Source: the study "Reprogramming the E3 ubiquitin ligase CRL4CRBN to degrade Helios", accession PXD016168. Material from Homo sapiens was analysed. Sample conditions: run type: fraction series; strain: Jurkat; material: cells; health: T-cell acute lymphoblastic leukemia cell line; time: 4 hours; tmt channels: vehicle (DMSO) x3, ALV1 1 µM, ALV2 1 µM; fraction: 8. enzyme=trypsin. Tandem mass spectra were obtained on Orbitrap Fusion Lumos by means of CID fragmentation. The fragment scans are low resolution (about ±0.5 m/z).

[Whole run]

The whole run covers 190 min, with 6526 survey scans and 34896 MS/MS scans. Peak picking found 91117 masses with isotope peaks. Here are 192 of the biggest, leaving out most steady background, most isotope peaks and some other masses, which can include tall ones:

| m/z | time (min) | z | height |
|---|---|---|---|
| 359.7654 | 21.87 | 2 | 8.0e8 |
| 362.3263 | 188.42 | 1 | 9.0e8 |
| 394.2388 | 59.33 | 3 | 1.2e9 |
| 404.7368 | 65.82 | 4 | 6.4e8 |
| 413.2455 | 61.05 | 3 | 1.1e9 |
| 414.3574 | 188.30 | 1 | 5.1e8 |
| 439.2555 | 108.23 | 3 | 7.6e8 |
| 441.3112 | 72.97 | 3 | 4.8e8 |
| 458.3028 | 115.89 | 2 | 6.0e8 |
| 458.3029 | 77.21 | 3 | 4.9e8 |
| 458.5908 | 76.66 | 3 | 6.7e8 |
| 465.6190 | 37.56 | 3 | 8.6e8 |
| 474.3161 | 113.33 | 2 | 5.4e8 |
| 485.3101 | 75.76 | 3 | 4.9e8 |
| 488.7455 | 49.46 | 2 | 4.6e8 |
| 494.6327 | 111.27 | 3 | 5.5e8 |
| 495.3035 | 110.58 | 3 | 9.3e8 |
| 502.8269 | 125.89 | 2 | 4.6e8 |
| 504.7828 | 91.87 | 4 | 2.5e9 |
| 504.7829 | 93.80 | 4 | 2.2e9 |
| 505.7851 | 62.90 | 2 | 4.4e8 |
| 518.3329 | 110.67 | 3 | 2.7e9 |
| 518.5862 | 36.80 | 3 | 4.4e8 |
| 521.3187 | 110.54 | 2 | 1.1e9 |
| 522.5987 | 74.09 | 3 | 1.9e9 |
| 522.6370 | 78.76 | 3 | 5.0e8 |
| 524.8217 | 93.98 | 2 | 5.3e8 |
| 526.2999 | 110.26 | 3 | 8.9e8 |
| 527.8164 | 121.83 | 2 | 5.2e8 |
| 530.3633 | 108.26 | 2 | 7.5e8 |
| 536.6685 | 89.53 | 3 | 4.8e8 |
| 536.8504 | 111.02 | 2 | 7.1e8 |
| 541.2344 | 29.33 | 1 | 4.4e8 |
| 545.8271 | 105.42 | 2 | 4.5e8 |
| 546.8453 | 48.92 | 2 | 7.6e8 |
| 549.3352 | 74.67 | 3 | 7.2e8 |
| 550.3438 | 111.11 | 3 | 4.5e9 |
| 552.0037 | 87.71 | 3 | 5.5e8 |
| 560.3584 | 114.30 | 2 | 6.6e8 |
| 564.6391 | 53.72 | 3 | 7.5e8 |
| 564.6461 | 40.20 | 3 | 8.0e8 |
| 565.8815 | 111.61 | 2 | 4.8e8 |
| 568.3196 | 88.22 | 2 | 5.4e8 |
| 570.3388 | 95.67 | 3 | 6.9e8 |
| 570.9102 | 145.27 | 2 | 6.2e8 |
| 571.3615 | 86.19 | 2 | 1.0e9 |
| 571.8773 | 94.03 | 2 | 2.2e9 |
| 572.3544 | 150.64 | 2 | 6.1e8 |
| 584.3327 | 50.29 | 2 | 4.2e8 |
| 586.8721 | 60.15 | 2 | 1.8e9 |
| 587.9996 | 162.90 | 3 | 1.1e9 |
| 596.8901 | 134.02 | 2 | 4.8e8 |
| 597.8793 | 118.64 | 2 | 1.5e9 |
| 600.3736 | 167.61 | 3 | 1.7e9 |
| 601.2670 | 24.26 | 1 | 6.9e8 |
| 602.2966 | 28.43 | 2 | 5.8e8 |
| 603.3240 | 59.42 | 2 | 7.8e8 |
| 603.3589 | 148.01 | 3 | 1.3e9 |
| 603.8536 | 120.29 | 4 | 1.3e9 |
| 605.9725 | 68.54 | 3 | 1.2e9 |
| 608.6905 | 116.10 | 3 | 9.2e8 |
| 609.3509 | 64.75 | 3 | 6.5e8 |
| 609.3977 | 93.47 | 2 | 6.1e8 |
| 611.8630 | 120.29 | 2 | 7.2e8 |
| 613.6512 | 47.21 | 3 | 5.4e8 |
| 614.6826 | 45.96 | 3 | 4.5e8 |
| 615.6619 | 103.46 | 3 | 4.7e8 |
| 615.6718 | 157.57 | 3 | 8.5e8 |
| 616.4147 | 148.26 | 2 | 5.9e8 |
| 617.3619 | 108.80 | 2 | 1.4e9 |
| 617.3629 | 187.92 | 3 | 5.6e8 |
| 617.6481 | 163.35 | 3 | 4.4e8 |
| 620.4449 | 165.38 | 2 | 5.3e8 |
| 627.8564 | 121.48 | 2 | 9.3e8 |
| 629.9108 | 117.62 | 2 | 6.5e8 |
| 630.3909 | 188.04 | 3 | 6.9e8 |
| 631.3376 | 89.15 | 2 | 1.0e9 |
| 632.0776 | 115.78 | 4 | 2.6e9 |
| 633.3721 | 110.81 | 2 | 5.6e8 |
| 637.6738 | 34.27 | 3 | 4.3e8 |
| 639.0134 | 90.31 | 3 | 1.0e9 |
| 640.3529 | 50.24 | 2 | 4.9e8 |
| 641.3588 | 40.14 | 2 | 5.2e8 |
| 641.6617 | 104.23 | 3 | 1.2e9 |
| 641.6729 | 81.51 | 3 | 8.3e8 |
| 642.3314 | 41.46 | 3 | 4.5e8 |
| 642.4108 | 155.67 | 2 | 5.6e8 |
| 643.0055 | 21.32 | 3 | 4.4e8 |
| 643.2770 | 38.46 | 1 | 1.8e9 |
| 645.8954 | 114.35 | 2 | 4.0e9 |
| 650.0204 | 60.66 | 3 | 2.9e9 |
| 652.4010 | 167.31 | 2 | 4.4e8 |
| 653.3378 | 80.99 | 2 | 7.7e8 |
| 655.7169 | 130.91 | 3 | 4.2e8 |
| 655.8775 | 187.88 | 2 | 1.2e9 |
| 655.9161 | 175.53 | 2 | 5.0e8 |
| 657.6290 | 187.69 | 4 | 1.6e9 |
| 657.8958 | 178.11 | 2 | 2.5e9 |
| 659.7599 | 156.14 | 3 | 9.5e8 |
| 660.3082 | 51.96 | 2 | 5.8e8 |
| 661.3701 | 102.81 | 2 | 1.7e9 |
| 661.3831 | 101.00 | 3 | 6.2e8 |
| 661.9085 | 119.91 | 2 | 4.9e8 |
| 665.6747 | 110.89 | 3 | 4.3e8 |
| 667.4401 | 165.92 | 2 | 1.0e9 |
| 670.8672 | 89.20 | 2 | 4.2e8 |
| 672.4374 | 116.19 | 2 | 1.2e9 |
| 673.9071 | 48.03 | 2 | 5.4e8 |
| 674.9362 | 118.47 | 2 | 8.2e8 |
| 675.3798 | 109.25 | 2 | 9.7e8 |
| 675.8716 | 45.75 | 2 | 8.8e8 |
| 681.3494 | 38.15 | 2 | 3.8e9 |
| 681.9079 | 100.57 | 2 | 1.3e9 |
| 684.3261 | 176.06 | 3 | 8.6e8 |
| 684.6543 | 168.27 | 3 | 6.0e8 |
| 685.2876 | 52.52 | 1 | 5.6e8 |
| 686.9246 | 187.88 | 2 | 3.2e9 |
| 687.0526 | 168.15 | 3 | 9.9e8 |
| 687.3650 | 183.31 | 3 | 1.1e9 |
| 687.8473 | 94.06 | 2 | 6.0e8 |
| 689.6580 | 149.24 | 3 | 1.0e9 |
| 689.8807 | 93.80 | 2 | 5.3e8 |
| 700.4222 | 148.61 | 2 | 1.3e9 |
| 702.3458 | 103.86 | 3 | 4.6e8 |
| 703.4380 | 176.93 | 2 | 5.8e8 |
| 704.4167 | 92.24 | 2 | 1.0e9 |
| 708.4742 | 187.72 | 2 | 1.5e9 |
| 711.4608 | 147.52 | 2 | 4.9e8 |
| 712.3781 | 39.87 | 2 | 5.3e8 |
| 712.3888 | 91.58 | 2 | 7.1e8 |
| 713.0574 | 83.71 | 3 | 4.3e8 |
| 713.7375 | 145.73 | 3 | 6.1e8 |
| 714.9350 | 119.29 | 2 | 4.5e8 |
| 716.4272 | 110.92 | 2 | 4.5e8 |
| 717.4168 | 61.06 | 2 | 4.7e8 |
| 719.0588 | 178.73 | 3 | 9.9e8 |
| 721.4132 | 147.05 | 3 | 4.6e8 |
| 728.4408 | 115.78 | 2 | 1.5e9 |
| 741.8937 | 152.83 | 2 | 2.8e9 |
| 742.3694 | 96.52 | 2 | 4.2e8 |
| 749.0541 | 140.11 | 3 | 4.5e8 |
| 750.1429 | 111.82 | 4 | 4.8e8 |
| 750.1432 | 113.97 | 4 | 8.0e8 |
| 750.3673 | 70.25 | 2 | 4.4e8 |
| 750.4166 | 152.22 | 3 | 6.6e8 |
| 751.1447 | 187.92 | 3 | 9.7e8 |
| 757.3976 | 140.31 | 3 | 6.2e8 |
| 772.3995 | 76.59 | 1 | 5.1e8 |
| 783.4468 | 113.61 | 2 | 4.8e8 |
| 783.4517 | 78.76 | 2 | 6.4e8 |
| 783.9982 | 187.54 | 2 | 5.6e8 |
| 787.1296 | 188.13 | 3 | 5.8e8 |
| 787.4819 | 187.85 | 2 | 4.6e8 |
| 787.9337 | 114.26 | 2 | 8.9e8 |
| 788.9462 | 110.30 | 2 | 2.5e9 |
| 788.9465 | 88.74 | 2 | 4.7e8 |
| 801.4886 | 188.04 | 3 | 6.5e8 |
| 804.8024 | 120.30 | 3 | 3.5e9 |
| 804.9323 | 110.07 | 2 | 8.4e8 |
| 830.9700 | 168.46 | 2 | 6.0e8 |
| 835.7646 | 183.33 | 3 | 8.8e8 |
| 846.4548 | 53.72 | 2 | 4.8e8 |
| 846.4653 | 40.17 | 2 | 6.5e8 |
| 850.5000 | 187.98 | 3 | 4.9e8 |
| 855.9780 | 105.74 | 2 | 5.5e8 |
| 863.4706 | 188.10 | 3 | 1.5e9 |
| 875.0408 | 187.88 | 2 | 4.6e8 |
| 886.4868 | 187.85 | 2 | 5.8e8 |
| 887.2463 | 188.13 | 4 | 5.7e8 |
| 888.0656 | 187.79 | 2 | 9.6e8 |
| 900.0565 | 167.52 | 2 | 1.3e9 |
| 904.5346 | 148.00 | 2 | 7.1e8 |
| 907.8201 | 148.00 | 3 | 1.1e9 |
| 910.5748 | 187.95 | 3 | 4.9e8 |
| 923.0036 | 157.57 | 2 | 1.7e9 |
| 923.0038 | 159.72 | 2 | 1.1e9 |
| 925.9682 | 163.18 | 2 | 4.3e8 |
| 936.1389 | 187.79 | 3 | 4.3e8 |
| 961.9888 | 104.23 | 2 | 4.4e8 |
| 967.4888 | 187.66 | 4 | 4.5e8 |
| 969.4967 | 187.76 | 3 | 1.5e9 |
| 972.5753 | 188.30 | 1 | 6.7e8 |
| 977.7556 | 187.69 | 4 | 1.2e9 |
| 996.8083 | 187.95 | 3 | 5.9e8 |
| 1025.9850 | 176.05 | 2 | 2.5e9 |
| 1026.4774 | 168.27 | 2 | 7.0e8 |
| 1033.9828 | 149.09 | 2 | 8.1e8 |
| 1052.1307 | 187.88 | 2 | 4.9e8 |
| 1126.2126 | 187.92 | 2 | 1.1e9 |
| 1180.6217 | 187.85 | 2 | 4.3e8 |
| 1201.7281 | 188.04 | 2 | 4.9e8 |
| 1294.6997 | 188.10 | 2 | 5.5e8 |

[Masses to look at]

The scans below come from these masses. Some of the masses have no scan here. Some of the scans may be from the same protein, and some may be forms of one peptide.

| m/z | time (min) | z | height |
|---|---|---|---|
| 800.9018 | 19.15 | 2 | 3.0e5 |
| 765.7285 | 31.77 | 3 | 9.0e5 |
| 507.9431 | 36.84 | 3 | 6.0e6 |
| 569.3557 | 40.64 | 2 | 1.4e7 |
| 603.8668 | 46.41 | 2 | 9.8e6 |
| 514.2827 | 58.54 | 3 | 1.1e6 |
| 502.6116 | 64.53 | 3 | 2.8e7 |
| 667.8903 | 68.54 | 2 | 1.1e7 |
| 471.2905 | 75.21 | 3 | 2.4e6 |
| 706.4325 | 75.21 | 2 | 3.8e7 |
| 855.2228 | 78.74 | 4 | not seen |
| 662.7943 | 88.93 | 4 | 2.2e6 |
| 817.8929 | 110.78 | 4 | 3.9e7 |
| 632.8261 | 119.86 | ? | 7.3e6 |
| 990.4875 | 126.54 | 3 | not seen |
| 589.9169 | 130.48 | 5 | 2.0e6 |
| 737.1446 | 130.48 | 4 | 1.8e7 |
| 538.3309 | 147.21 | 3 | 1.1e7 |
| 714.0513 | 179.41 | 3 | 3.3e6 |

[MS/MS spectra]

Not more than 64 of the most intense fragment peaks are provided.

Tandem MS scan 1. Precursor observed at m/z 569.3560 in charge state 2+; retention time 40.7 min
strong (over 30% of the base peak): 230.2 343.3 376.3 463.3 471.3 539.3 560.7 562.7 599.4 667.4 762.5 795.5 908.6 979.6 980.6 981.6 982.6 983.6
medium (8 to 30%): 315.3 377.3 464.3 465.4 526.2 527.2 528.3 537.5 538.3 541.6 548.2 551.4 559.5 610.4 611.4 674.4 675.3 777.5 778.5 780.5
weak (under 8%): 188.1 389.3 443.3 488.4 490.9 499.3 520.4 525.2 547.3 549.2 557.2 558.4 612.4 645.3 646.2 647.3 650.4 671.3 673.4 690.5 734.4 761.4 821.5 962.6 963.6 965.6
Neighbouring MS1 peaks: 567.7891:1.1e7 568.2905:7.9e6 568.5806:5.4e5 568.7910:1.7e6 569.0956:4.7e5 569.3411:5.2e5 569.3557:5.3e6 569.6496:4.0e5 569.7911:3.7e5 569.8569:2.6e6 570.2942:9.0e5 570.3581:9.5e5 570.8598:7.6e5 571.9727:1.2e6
Explained peaks:
376.3  y1 +K(tmt)
463.3  y2 +S
610.4  y3 +F
667.4  y4 +G
795.5  y6 +AG
343.3  b1 +(tmt)-I
471.3  b3 +AG
675.3  b5 +GF
762.5  b6 +S
650.4  y4-NH3
777.5  y6-H2O
778.5  y6-NH3
389.3  y6-H2O^2
315.3  a1
443.3  a3
734.4  a6
560.7  precursor-H2O^2
377.3  y1 M+1
Rank 1: (tmt)-IAGGFSK(tmt) (confident)

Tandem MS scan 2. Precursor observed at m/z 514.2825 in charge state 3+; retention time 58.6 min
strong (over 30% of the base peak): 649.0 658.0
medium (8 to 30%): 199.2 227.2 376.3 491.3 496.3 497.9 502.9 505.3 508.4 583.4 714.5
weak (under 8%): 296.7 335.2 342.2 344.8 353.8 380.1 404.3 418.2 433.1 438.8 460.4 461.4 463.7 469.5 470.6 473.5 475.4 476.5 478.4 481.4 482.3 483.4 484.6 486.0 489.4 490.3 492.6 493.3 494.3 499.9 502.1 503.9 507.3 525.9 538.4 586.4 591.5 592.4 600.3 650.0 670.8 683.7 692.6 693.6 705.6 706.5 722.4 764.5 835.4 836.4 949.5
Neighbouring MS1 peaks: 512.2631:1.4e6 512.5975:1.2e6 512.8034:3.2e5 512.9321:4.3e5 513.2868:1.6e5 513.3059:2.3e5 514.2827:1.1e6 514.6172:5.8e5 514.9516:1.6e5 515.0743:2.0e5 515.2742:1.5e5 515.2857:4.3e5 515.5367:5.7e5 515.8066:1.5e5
Explained peaks:
376.3  y1 +K(tmt)
491.3  y2 +D
592.4  y3 +T
353.8  y4^2 +N
507.3  y7^2 +HVA
600.3  y8^2 +W
658.0  y9^2 +D
714.5  y10^2 +L
227.2  b2 +IL
342.2  b3 +D
764.5  b6 +WHV
835.4  b7 +A
418.2  b7^2
949.5  b8 +N
475.4  b8^2
525.9  b9^2 +T
583.4  b10^2 +D
649.0  y9-H2O^2
199.2  a2
508.4  precursor-H2O^3
836.4  b7 M+1
Rank 1: ILDWHVANTDK(tmt) (confident)

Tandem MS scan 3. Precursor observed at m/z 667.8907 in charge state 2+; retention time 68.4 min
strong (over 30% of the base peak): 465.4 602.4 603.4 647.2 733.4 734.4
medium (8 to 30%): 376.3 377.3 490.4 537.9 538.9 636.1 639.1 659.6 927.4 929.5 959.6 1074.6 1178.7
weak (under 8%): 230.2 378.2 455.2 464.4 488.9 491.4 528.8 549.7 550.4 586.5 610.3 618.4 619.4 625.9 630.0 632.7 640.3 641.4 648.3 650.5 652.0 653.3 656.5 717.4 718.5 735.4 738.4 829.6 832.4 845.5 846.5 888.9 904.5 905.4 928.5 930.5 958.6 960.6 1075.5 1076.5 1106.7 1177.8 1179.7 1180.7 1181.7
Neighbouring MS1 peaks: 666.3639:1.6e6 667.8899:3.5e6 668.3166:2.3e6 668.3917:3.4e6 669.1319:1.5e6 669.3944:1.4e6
Explained peaks:
376.3  y1 +K(tmt)
602.4  y3 +PE
717.4  y4 +D
845.5  y5 +Q
958.6  y6 +I
377.3  b1 +(tmt)-F
490.4  b2 +I
618.4  b3 +Q
733.4  b4 +D
959.6  b6 +PE
378.2  b1 M+1
960.6  b6 M+1
Rank 1: (tmt)-FIQDPEK(tmt) (probable)

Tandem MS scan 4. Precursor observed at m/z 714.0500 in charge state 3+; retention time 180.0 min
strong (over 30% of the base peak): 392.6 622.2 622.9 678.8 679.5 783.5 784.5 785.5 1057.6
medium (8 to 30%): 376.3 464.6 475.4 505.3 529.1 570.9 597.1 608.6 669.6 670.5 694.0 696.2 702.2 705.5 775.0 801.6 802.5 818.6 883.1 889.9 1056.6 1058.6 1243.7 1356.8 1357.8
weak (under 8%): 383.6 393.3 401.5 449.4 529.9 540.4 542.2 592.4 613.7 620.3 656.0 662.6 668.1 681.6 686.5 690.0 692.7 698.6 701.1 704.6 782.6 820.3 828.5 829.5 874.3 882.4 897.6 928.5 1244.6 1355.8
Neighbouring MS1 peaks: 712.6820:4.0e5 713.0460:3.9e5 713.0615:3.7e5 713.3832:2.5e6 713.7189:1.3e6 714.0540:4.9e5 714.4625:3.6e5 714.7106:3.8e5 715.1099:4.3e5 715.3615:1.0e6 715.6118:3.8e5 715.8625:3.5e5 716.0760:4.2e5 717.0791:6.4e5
Explained peaks: no assignments
Rank 1: no peptide assigned

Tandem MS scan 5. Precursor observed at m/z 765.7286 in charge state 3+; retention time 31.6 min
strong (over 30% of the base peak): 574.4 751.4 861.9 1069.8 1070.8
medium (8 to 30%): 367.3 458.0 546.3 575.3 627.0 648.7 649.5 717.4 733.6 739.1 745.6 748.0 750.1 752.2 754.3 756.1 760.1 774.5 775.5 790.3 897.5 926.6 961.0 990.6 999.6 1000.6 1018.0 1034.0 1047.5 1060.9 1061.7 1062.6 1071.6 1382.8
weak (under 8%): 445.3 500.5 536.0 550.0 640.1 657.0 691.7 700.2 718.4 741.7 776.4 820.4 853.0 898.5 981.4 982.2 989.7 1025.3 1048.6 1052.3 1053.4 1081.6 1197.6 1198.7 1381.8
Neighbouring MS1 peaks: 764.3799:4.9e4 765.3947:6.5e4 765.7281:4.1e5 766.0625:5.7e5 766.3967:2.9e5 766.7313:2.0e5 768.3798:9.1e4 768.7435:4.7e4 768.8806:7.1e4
Explained peaks:
717.4  y7
774.5  y8 +G
999.6  y10 +PQ
500.5  y10^2
1197.6  y12 +PT
1381.8  y14 +PS
691.7  y14^2
861.9  y17^2 +PSR
445.3  b2 +(tmt)-SQ
574.4  b3 +E
458.0  b6^2 +PSR
550.0  b8^2 +PS
648.7  b10^2 +PT
790.3  b13^2 +PQG
961.0  b16^2 +PPF
1018.0  b18^2 +GG
1060.9  b19^2 +S
897.5  b6-NH3
1081.6  b8-NH3
640.1  b10-H2O^2
1052.3  b19-H2O^2
546.3  a3
760.1  precursor-H2O^3
575.3  b3 M+1
718.4  y7 M+1
898.5  b6-NH3 M+1
1000.6  y10 M+1
Rank 1: (tmt)-SQEPSRPSPTPQGPPFGGSR (confident)

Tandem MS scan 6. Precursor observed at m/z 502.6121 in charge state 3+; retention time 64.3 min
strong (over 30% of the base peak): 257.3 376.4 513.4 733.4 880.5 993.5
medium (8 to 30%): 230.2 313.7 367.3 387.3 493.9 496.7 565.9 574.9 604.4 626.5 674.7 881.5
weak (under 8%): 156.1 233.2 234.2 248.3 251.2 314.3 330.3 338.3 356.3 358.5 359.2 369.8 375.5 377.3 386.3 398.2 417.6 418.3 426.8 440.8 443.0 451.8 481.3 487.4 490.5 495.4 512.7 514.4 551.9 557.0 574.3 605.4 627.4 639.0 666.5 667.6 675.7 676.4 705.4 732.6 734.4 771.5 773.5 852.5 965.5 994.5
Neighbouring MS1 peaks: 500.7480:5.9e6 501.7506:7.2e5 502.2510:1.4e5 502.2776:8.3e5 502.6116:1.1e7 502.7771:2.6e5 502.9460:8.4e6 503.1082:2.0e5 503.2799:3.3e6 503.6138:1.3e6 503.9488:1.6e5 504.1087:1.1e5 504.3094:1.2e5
Explained peaks:
376.4  y1 +K(tmt)
513.4  y2 +H
257.3  y2^2
626.5  y3 +I
313.7  y3^2
773.5  y4 +F
387.3  y4^2
604.4  b3 +(tmt)-EMN
733.4  b4 +E
367.3  b4^2
880.5  b5 +F
440.8  b5^2
993.5  b6 +I
495.4  y2-H2O
443.0  y5-H2O^2
496.7  precursor-H2O^3
377.3  y1 M+1
514.4  y2 M+1
605.4  b3 M+1
627.4  y3 M+1
734.4  b4 M+1
881.5  b5 M+1
994.5  b6 M+1
Rank 1: (tmt)-EMNEFIHK(tmt) (confident)

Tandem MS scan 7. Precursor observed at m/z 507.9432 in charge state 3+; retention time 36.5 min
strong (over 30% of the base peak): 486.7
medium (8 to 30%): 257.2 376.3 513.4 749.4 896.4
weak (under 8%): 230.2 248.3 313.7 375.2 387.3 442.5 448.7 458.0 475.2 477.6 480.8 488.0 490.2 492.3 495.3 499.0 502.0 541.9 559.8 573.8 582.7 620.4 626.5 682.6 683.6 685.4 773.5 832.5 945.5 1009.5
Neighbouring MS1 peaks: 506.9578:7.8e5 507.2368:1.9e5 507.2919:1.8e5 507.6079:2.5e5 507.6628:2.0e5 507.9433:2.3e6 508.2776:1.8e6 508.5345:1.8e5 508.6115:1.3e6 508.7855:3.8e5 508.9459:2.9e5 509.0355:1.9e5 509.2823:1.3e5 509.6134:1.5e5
Against scan 6, this peptide measures about 15.99 Da heavier. Recurring here: scan 6's y1, y2, y2^2, y3, y3^2, y4 and y4^2. Moved by the same mass, divided by the ion's charge: scan 6's b4 to 749.4, b4^2 to 375.2, b5 to 896.4, b6 to 1009.5.
Explained peaks:
376.3  y1 +K(tmt)
513.4  y2 +H
257.2  y2^2
626.5  y3 +I
313.7  y3^2
773.5  y4 +F
387.3  y4^2
749.4  b4
375.2  b4^2
896.4  b5 +F
1009.5  b6 +I
502.0  precursor-H2O^3
Rank 1: (tmt)-EM(ox)NEFIHK(tmt) (confident)

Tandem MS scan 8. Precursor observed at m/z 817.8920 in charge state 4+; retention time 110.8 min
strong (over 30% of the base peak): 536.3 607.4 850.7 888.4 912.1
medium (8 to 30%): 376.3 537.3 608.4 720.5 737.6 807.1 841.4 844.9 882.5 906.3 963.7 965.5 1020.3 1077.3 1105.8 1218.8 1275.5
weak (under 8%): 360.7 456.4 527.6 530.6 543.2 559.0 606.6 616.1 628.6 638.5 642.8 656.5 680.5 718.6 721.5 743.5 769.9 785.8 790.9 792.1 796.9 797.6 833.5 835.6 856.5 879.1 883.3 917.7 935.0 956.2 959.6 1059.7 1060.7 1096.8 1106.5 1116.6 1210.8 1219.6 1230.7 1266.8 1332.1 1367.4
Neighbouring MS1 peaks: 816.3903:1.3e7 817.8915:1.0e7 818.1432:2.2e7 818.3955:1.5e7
Explained peaks:
376.3  y1 +K(tmt)
536.3  y2 +C(cam)
607.4  y3 +A
720.5  y4 +L
833.5  y5 +I
1059.7  y7 +PE
530.6  y7^2
1116.6  y8 +G
559.0  y8^2
1230.7  y9 +N
792.1  b11^2
963.7  b14^2 +EVD
1020.3  b15^2 +I
1077.3  b16^2 +N
1105.8  b17^2 +G
737.6  b17^3
1218.8  b19^2 +PE
1275.5  b20^2 +I
850.7  b20^3
888.4  b21^3 +L
1367.4  b22^2 +A
912.1  b22^3
965.5  b23^3 +C(cam)
537.3  y2 M+1
608.4  y3 M+1
721.5  y4 M+1
1060.7  y7 M+1
Rank 1: (tmt)-DRDSHEDGDYYEVDINGPEILAC(cam)K(tmt) (confident)

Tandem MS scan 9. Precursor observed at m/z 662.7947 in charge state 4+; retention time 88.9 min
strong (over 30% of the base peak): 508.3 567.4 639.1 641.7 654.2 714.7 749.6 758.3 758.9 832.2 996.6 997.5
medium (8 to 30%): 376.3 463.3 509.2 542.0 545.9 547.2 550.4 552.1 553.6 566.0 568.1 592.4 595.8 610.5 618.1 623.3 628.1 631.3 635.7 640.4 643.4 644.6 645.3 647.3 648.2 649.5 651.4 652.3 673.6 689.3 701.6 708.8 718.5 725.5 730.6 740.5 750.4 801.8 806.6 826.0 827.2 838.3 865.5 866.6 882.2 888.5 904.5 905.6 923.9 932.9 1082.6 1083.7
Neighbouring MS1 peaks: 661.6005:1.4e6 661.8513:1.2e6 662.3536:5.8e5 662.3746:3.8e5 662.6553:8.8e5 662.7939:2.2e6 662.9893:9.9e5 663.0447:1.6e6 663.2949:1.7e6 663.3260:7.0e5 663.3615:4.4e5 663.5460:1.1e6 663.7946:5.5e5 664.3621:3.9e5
Explained peaks:
547.2  y5
648.2  y6 +T
595.8  y11^2
758.3  y14^2 +PDL
714.7  y19^3
508.3  b2 +(tmt)-YD
865.5  b5 +PLF
996.6  b6 +M
567.4  b7^2 +H
509.2  b2 M+1
866.6  b5 M+1
997.5  b6 M+1
Rank 1: (tmt)-YDPLFMHPDLSC(cam)GTHTSSC(cam)GH (confident)

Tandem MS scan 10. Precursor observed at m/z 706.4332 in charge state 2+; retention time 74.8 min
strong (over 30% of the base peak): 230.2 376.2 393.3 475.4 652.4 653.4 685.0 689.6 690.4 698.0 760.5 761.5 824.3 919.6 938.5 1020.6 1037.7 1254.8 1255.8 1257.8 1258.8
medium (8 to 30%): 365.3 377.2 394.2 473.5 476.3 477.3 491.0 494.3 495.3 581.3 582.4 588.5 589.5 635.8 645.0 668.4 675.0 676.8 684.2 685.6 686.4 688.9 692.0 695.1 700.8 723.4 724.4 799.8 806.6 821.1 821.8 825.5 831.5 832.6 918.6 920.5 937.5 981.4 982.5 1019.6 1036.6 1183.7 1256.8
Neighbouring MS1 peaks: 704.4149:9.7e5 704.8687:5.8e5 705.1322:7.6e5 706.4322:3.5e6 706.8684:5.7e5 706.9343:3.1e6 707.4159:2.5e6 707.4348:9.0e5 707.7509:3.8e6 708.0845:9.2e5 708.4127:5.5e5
Explained peaks:
376.2  y1 +K(tmt)
475.4  y2 +V
588.5  y3 +L
689.6  y4 +T
760.5  y5 +A
831.5  y6 +A
918.6  y7 +S
1019.6  y8 +T
393.3  b1 +(tmt)-Y
494.3  b2 +T
581.3  b3 +S
652.4  b4 +A
723.4  b5 +A
824.3  b6 +T
937.5  b7 +L
1036.6  b8 +V
365.3  a1
377.2  y1 M+1
Rank 1: (tmt)-YTSAATLVK(tmt) (confident)

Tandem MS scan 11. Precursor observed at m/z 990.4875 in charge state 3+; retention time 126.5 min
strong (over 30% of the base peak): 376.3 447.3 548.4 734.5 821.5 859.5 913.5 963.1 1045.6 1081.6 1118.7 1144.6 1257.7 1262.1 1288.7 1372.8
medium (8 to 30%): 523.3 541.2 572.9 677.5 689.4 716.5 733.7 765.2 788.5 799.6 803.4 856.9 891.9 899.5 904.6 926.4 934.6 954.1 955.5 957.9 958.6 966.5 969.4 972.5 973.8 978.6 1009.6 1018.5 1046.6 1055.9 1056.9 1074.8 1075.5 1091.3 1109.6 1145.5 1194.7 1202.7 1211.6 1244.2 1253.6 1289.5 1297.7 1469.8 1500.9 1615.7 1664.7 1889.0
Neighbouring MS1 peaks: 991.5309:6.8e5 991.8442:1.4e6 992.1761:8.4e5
Explained peaks:
376.3  y1 +K(tmt)
447.3  y2 +A
548.4  y3 +T
677.5  y4 +E
734.5  y5 +G
821.5  y6 +S
934.6  y7 +L
1081.6  y8 +M(ox)
1194.7  y9 +I
1469.8  y11 +DC(cam)
856.9  y14^2 +DGA
913.5  y15^2 +L
963.1  y16^2 +V
1055.9  y18^2 +N(deam)A
689.4  b5
788.5  b6 +V
859.5  b7 +A
1045.6  b9 +N(deam)A
1144.6  b10 +V
572.9  b10^2
1257.7  b11 +L
1372.8  b12 +D
1500.9  b14 +GA
1615.7  b15 +D
1889.0  b17 +C(cam)I
1018.5  b18^2 +M(ox)
1075.5  b19^2 +L
1118.7  b20^2 +S
1211.6  b22^2 +GE
1262.1  b23^2 +T
1297.7  b24^2 +A
716.5  y5-H2O
803.4  y6-H2O
904.6  y15-H2O^2
954.1  y16-H2O^2
1009.6  b18-H2O^2
1109.6  b20-H2O^2
1202.7  b22-H2O^2
1288.7  b24-H2O^2
799.6  y13^2 or b15-H2O^2
1046.6  b9 M+1
1145.5  b10 M+1
Rank 1: (tmt)-AEGSDVAN(deam)AVLDGADC(cam)IM(ox)LSGETAK(tmt) (probable)

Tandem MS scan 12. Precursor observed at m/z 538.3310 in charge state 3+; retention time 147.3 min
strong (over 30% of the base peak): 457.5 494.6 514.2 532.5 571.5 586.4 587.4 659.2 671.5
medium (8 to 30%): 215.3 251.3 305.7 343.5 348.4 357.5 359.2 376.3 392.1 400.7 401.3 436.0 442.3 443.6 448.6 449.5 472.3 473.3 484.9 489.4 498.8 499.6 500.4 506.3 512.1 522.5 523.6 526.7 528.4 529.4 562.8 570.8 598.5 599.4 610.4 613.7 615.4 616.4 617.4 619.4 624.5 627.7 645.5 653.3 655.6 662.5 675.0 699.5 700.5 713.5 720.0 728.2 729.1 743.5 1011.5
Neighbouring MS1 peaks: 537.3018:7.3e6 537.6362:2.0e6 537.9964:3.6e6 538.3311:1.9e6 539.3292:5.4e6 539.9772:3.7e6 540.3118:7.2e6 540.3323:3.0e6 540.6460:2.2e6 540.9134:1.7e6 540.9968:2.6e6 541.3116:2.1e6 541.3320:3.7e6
Explained peaks:
376.3  y1 +K(tmt)
700.5  y4 +IPN
436.0  y6^2 +GI
359.2  b1 +(tmt)-E
743.5  b4 +VER
400.7  b5^2 +G
457.5  b6^2 +I
472.3  y2-H2O
473.3  y2-NH3
514.2  y7^2 or b7^2
532.5  precursor-H2O^3
Rank 1: (tmt)-EVERGIIPNK(tmt) (confident)

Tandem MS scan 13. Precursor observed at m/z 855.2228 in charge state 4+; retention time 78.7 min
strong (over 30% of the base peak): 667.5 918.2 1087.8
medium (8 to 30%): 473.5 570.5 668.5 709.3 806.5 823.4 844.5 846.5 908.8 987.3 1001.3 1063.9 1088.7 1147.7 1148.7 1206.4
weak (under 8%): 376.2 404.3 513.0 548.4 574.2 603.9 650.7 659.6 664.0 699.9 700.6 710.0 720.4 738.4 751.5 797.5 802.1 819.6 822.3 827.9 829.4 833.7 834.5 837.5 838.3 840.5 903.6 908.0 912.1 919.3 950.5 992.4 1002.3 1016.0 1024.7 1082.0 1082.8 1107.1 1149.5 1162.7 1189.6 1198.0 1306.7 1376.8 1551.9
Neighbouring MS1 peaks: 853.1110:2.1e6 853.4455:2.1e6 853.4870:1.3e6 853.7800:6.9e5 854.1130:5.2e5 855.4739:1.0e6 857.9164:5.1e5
Explained peaks:
376.2  y1 +K(tmt)
473.5  y2 +P
570.5  y3 +P
667.5  y4 +P
1024.7  y5 +K(tmt)
513.0  y5^2
846.5  y11^2
1206.4  b9
908.0  b16^2
918.2  b22^3
844.5  b6-H2O
1189.6  b9-NH3
668.5  y4 M+1
Rank 1: (tmt)-GSSSWQTSRPPAQGASWPPQAK(tmt)PPPK(tmt) (confident)

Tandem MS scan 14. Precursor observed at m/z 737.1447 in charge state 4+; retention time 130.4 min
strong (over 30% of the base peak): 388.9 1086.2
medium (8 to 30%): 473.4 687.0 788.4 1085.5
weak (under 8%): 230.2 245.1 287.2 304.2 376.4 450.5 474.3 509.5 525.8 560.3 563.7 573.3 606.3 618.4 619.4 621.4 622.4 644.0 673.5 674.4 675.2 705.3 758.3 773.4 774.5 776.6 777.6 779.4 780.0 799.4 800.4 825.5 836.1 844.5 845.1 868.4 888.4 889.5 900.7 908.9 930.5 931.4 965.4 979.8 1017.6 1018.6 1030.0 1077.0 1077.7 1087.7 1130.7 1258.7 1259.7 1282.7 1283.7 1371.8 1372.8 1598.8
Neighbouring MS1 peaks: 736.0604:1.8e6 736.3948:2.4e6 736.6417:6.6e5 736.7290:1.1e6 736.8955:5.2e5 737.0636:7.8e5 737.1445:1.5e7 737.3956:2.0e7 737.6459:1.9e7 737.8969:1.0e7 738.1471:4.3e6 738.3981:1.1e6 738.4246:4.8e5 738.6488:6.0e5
Explained peaks:
376.4  y1 +K(tmt)
473.4  y2 +P
776.6  y4 +FR
388.9  y4^2
788.4  y11^2
525.8  y11^3
644.0  y14^3 +LQL
674.4  b4
773.4  b5 +V
888.4  b6 +D
1017.6  b7 +E
1258.7  b9 +LQ
1371.8  b10 +L
799.4  b12^2 +PE
1085.5  b17^2
474.3  y2 M+1
774.5  b5 M+1
777.6  y4 M+1
889.5  b6 M+1
1018.6  b7 M+1
1259.7  b9 M+1
1372.8  b10 M+1
Rank 1: (tmt)-NSENVDELQLPEGFRPDFRPK(tmt) (confident)

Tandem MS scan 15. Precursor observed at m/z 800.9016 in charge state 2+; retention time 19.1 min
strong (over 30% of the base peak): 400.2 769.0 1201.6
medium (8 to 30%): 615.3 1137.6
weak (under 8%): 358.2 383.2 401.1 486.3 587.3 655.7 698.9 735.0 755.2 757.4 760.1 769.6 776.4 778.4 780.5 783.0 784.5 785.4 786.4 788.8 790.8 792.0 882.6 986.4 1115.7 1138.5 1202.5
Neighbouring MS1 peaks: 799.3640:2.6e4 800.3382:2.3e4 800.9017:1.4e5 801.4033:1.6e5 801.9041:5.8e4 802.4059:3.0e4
Explained peaks:
400.2  y4
986.4  y10
486.3  b2 +(tmt)-QQ
615.3  b3 +E
1201.6  b9
383.2  y4-NH3
587.3  a3
792.0  precursor-H2O^2
401.1  y4 M+1
1202.5  b9 M+1
Rank 1: (tmt)-QQEPGLM(ox)GDPGAR (confident)

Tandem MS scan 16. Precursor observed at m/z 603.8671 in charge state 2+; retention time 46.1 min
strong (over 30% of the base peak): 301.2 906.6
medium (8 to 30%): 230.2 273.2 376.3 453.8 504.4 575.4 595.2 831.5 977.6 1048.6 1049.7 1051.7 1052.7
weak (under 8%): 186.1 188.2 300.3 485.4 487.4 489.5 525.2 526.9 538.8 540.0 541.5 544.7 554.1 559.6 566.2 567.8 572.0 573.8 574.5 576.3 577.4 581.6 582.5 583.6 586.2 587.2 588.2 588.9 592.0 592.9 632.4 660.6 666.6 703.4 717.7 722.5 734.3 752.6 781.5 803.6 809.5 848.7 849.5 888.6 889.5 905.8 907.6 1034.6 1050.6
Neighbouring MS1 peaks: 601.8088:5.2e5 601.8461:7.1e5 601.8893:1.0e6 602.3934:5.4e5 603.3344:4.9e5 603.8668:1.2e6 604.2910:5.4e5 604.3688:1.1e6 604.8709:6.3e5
Explained peaks:
376.3  y1 +K(tmt)
504.4  y2 +Q
575.4  y3 +A
722.5  y4 +F
809.5  y5 +S
906.6  y6 +P
453.8  y6^2
301.2  b1 +(tmt)-A
485.4  b3 +PS
632.4  b4 +F
703.4  b5 +A
831.5  b6 +Q
273.2  a1
595.2  precursor-H2O^2
576.3  y3 M+1
907.6  y6 M+1
Rank 1: (tmt)-APSFAQK(tmt) (confident)

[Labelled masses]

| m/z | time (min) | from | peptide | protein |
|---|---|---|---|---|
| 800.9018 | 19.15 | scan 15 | (tmt)-QQEPGLM(ox)GDPGAR | NCKAP5L |
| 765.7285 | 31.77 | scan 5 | (tmt)-SQEPSRPSPTPQGPPFGGSR | NCKAP5L |
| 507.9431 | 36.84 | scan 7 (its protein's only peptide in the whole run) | (tmt)-EM(ox)NEFIHK(tmt) | PNISR (rests on one peptide) |
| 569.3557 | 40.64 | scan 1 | (tmt)-IAGGFSK(tmt) | RPA2 |
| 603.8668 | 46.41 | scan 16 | (tmt)-APSFAQK(tmt) | GAK |
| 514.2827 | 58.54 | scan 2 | ILDWHVANTDK(tmt) | TALDO1 |
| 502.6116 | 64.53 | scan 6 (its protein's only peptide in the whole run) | (tmt)-EMNEFIHK(tmt) | PNISR (rests on one peptide) |
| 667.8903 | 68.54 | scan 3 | (tmt)-FIQDPEK(tmt) | UBR2 |
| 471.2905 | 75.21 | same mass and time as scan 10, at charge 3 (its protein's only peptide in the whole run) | (tmt)-YTSAATLVK(tmt) | TRAV8-2 (or a close relative) (rests on one peptide) |
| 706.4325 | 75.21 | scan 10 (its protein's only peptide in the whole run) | (tmt)-YTSAATLVK(tmt) | TRAV8-2 (or a close relative) (rests on one peptide) |
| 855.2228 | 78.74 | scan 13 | (tmt)-GSSSWQTSRPPAQGASWPPQAK(tmt)PPPK(tmt) | GAK |
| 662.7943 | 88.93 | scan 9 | (tmt)-YDPLFMHPDLSC(cam)GTHTSSC(cam)GH | UBR2 |
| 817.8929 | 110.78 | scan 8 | (tmt)-DRDSHEDGDYYEVDINGPEILAC(cam)K(tmt) | BICD2 |
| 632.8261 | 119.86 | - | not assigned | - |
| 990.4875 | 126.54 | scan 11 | (tmt)-AEGSDVAN(deam)AVLDGADC(cam)IM(ox)LSGETAK(tmt) | PKM |
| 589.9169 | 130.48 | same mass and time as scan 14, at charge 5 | (tmt)-NSENVDELQLPEGFRPDFRPK(tmt) | UBR2 |
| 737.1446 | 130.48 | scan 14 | (tmt)-NSENVDELQLPEGFRPDFRPK(tmt) | UBR2 |
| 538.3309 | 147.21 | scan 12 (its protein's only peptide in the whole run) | (tmt)-EVERGIIPNK(tmt) | TJP1 (rests on one peptide) |
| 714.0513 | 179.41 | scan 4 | not assigned | - |

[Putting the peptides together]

- Scans 3, 9 and 14: 3 peptides of E3 ubiquitin-protein ligase UBR2 (UBR2, Q8IWV8). These scans cover residues 1143-1170 and 1274-1294 of its 1755 residues.
- Scans 5 and 15: 2 peptides of Nck-associated protein 5-like (NCKAP5L, Q9HCH0). These scans cover residues 738-750 and 1273-1292 of its 1334 residues.
- Scans 13 and 16: 2 peptides of Cyclin-G-associated kinase (GAK, O14976). These scans cover residues 1115-1140 and 1166-1172 of its 1311 residues.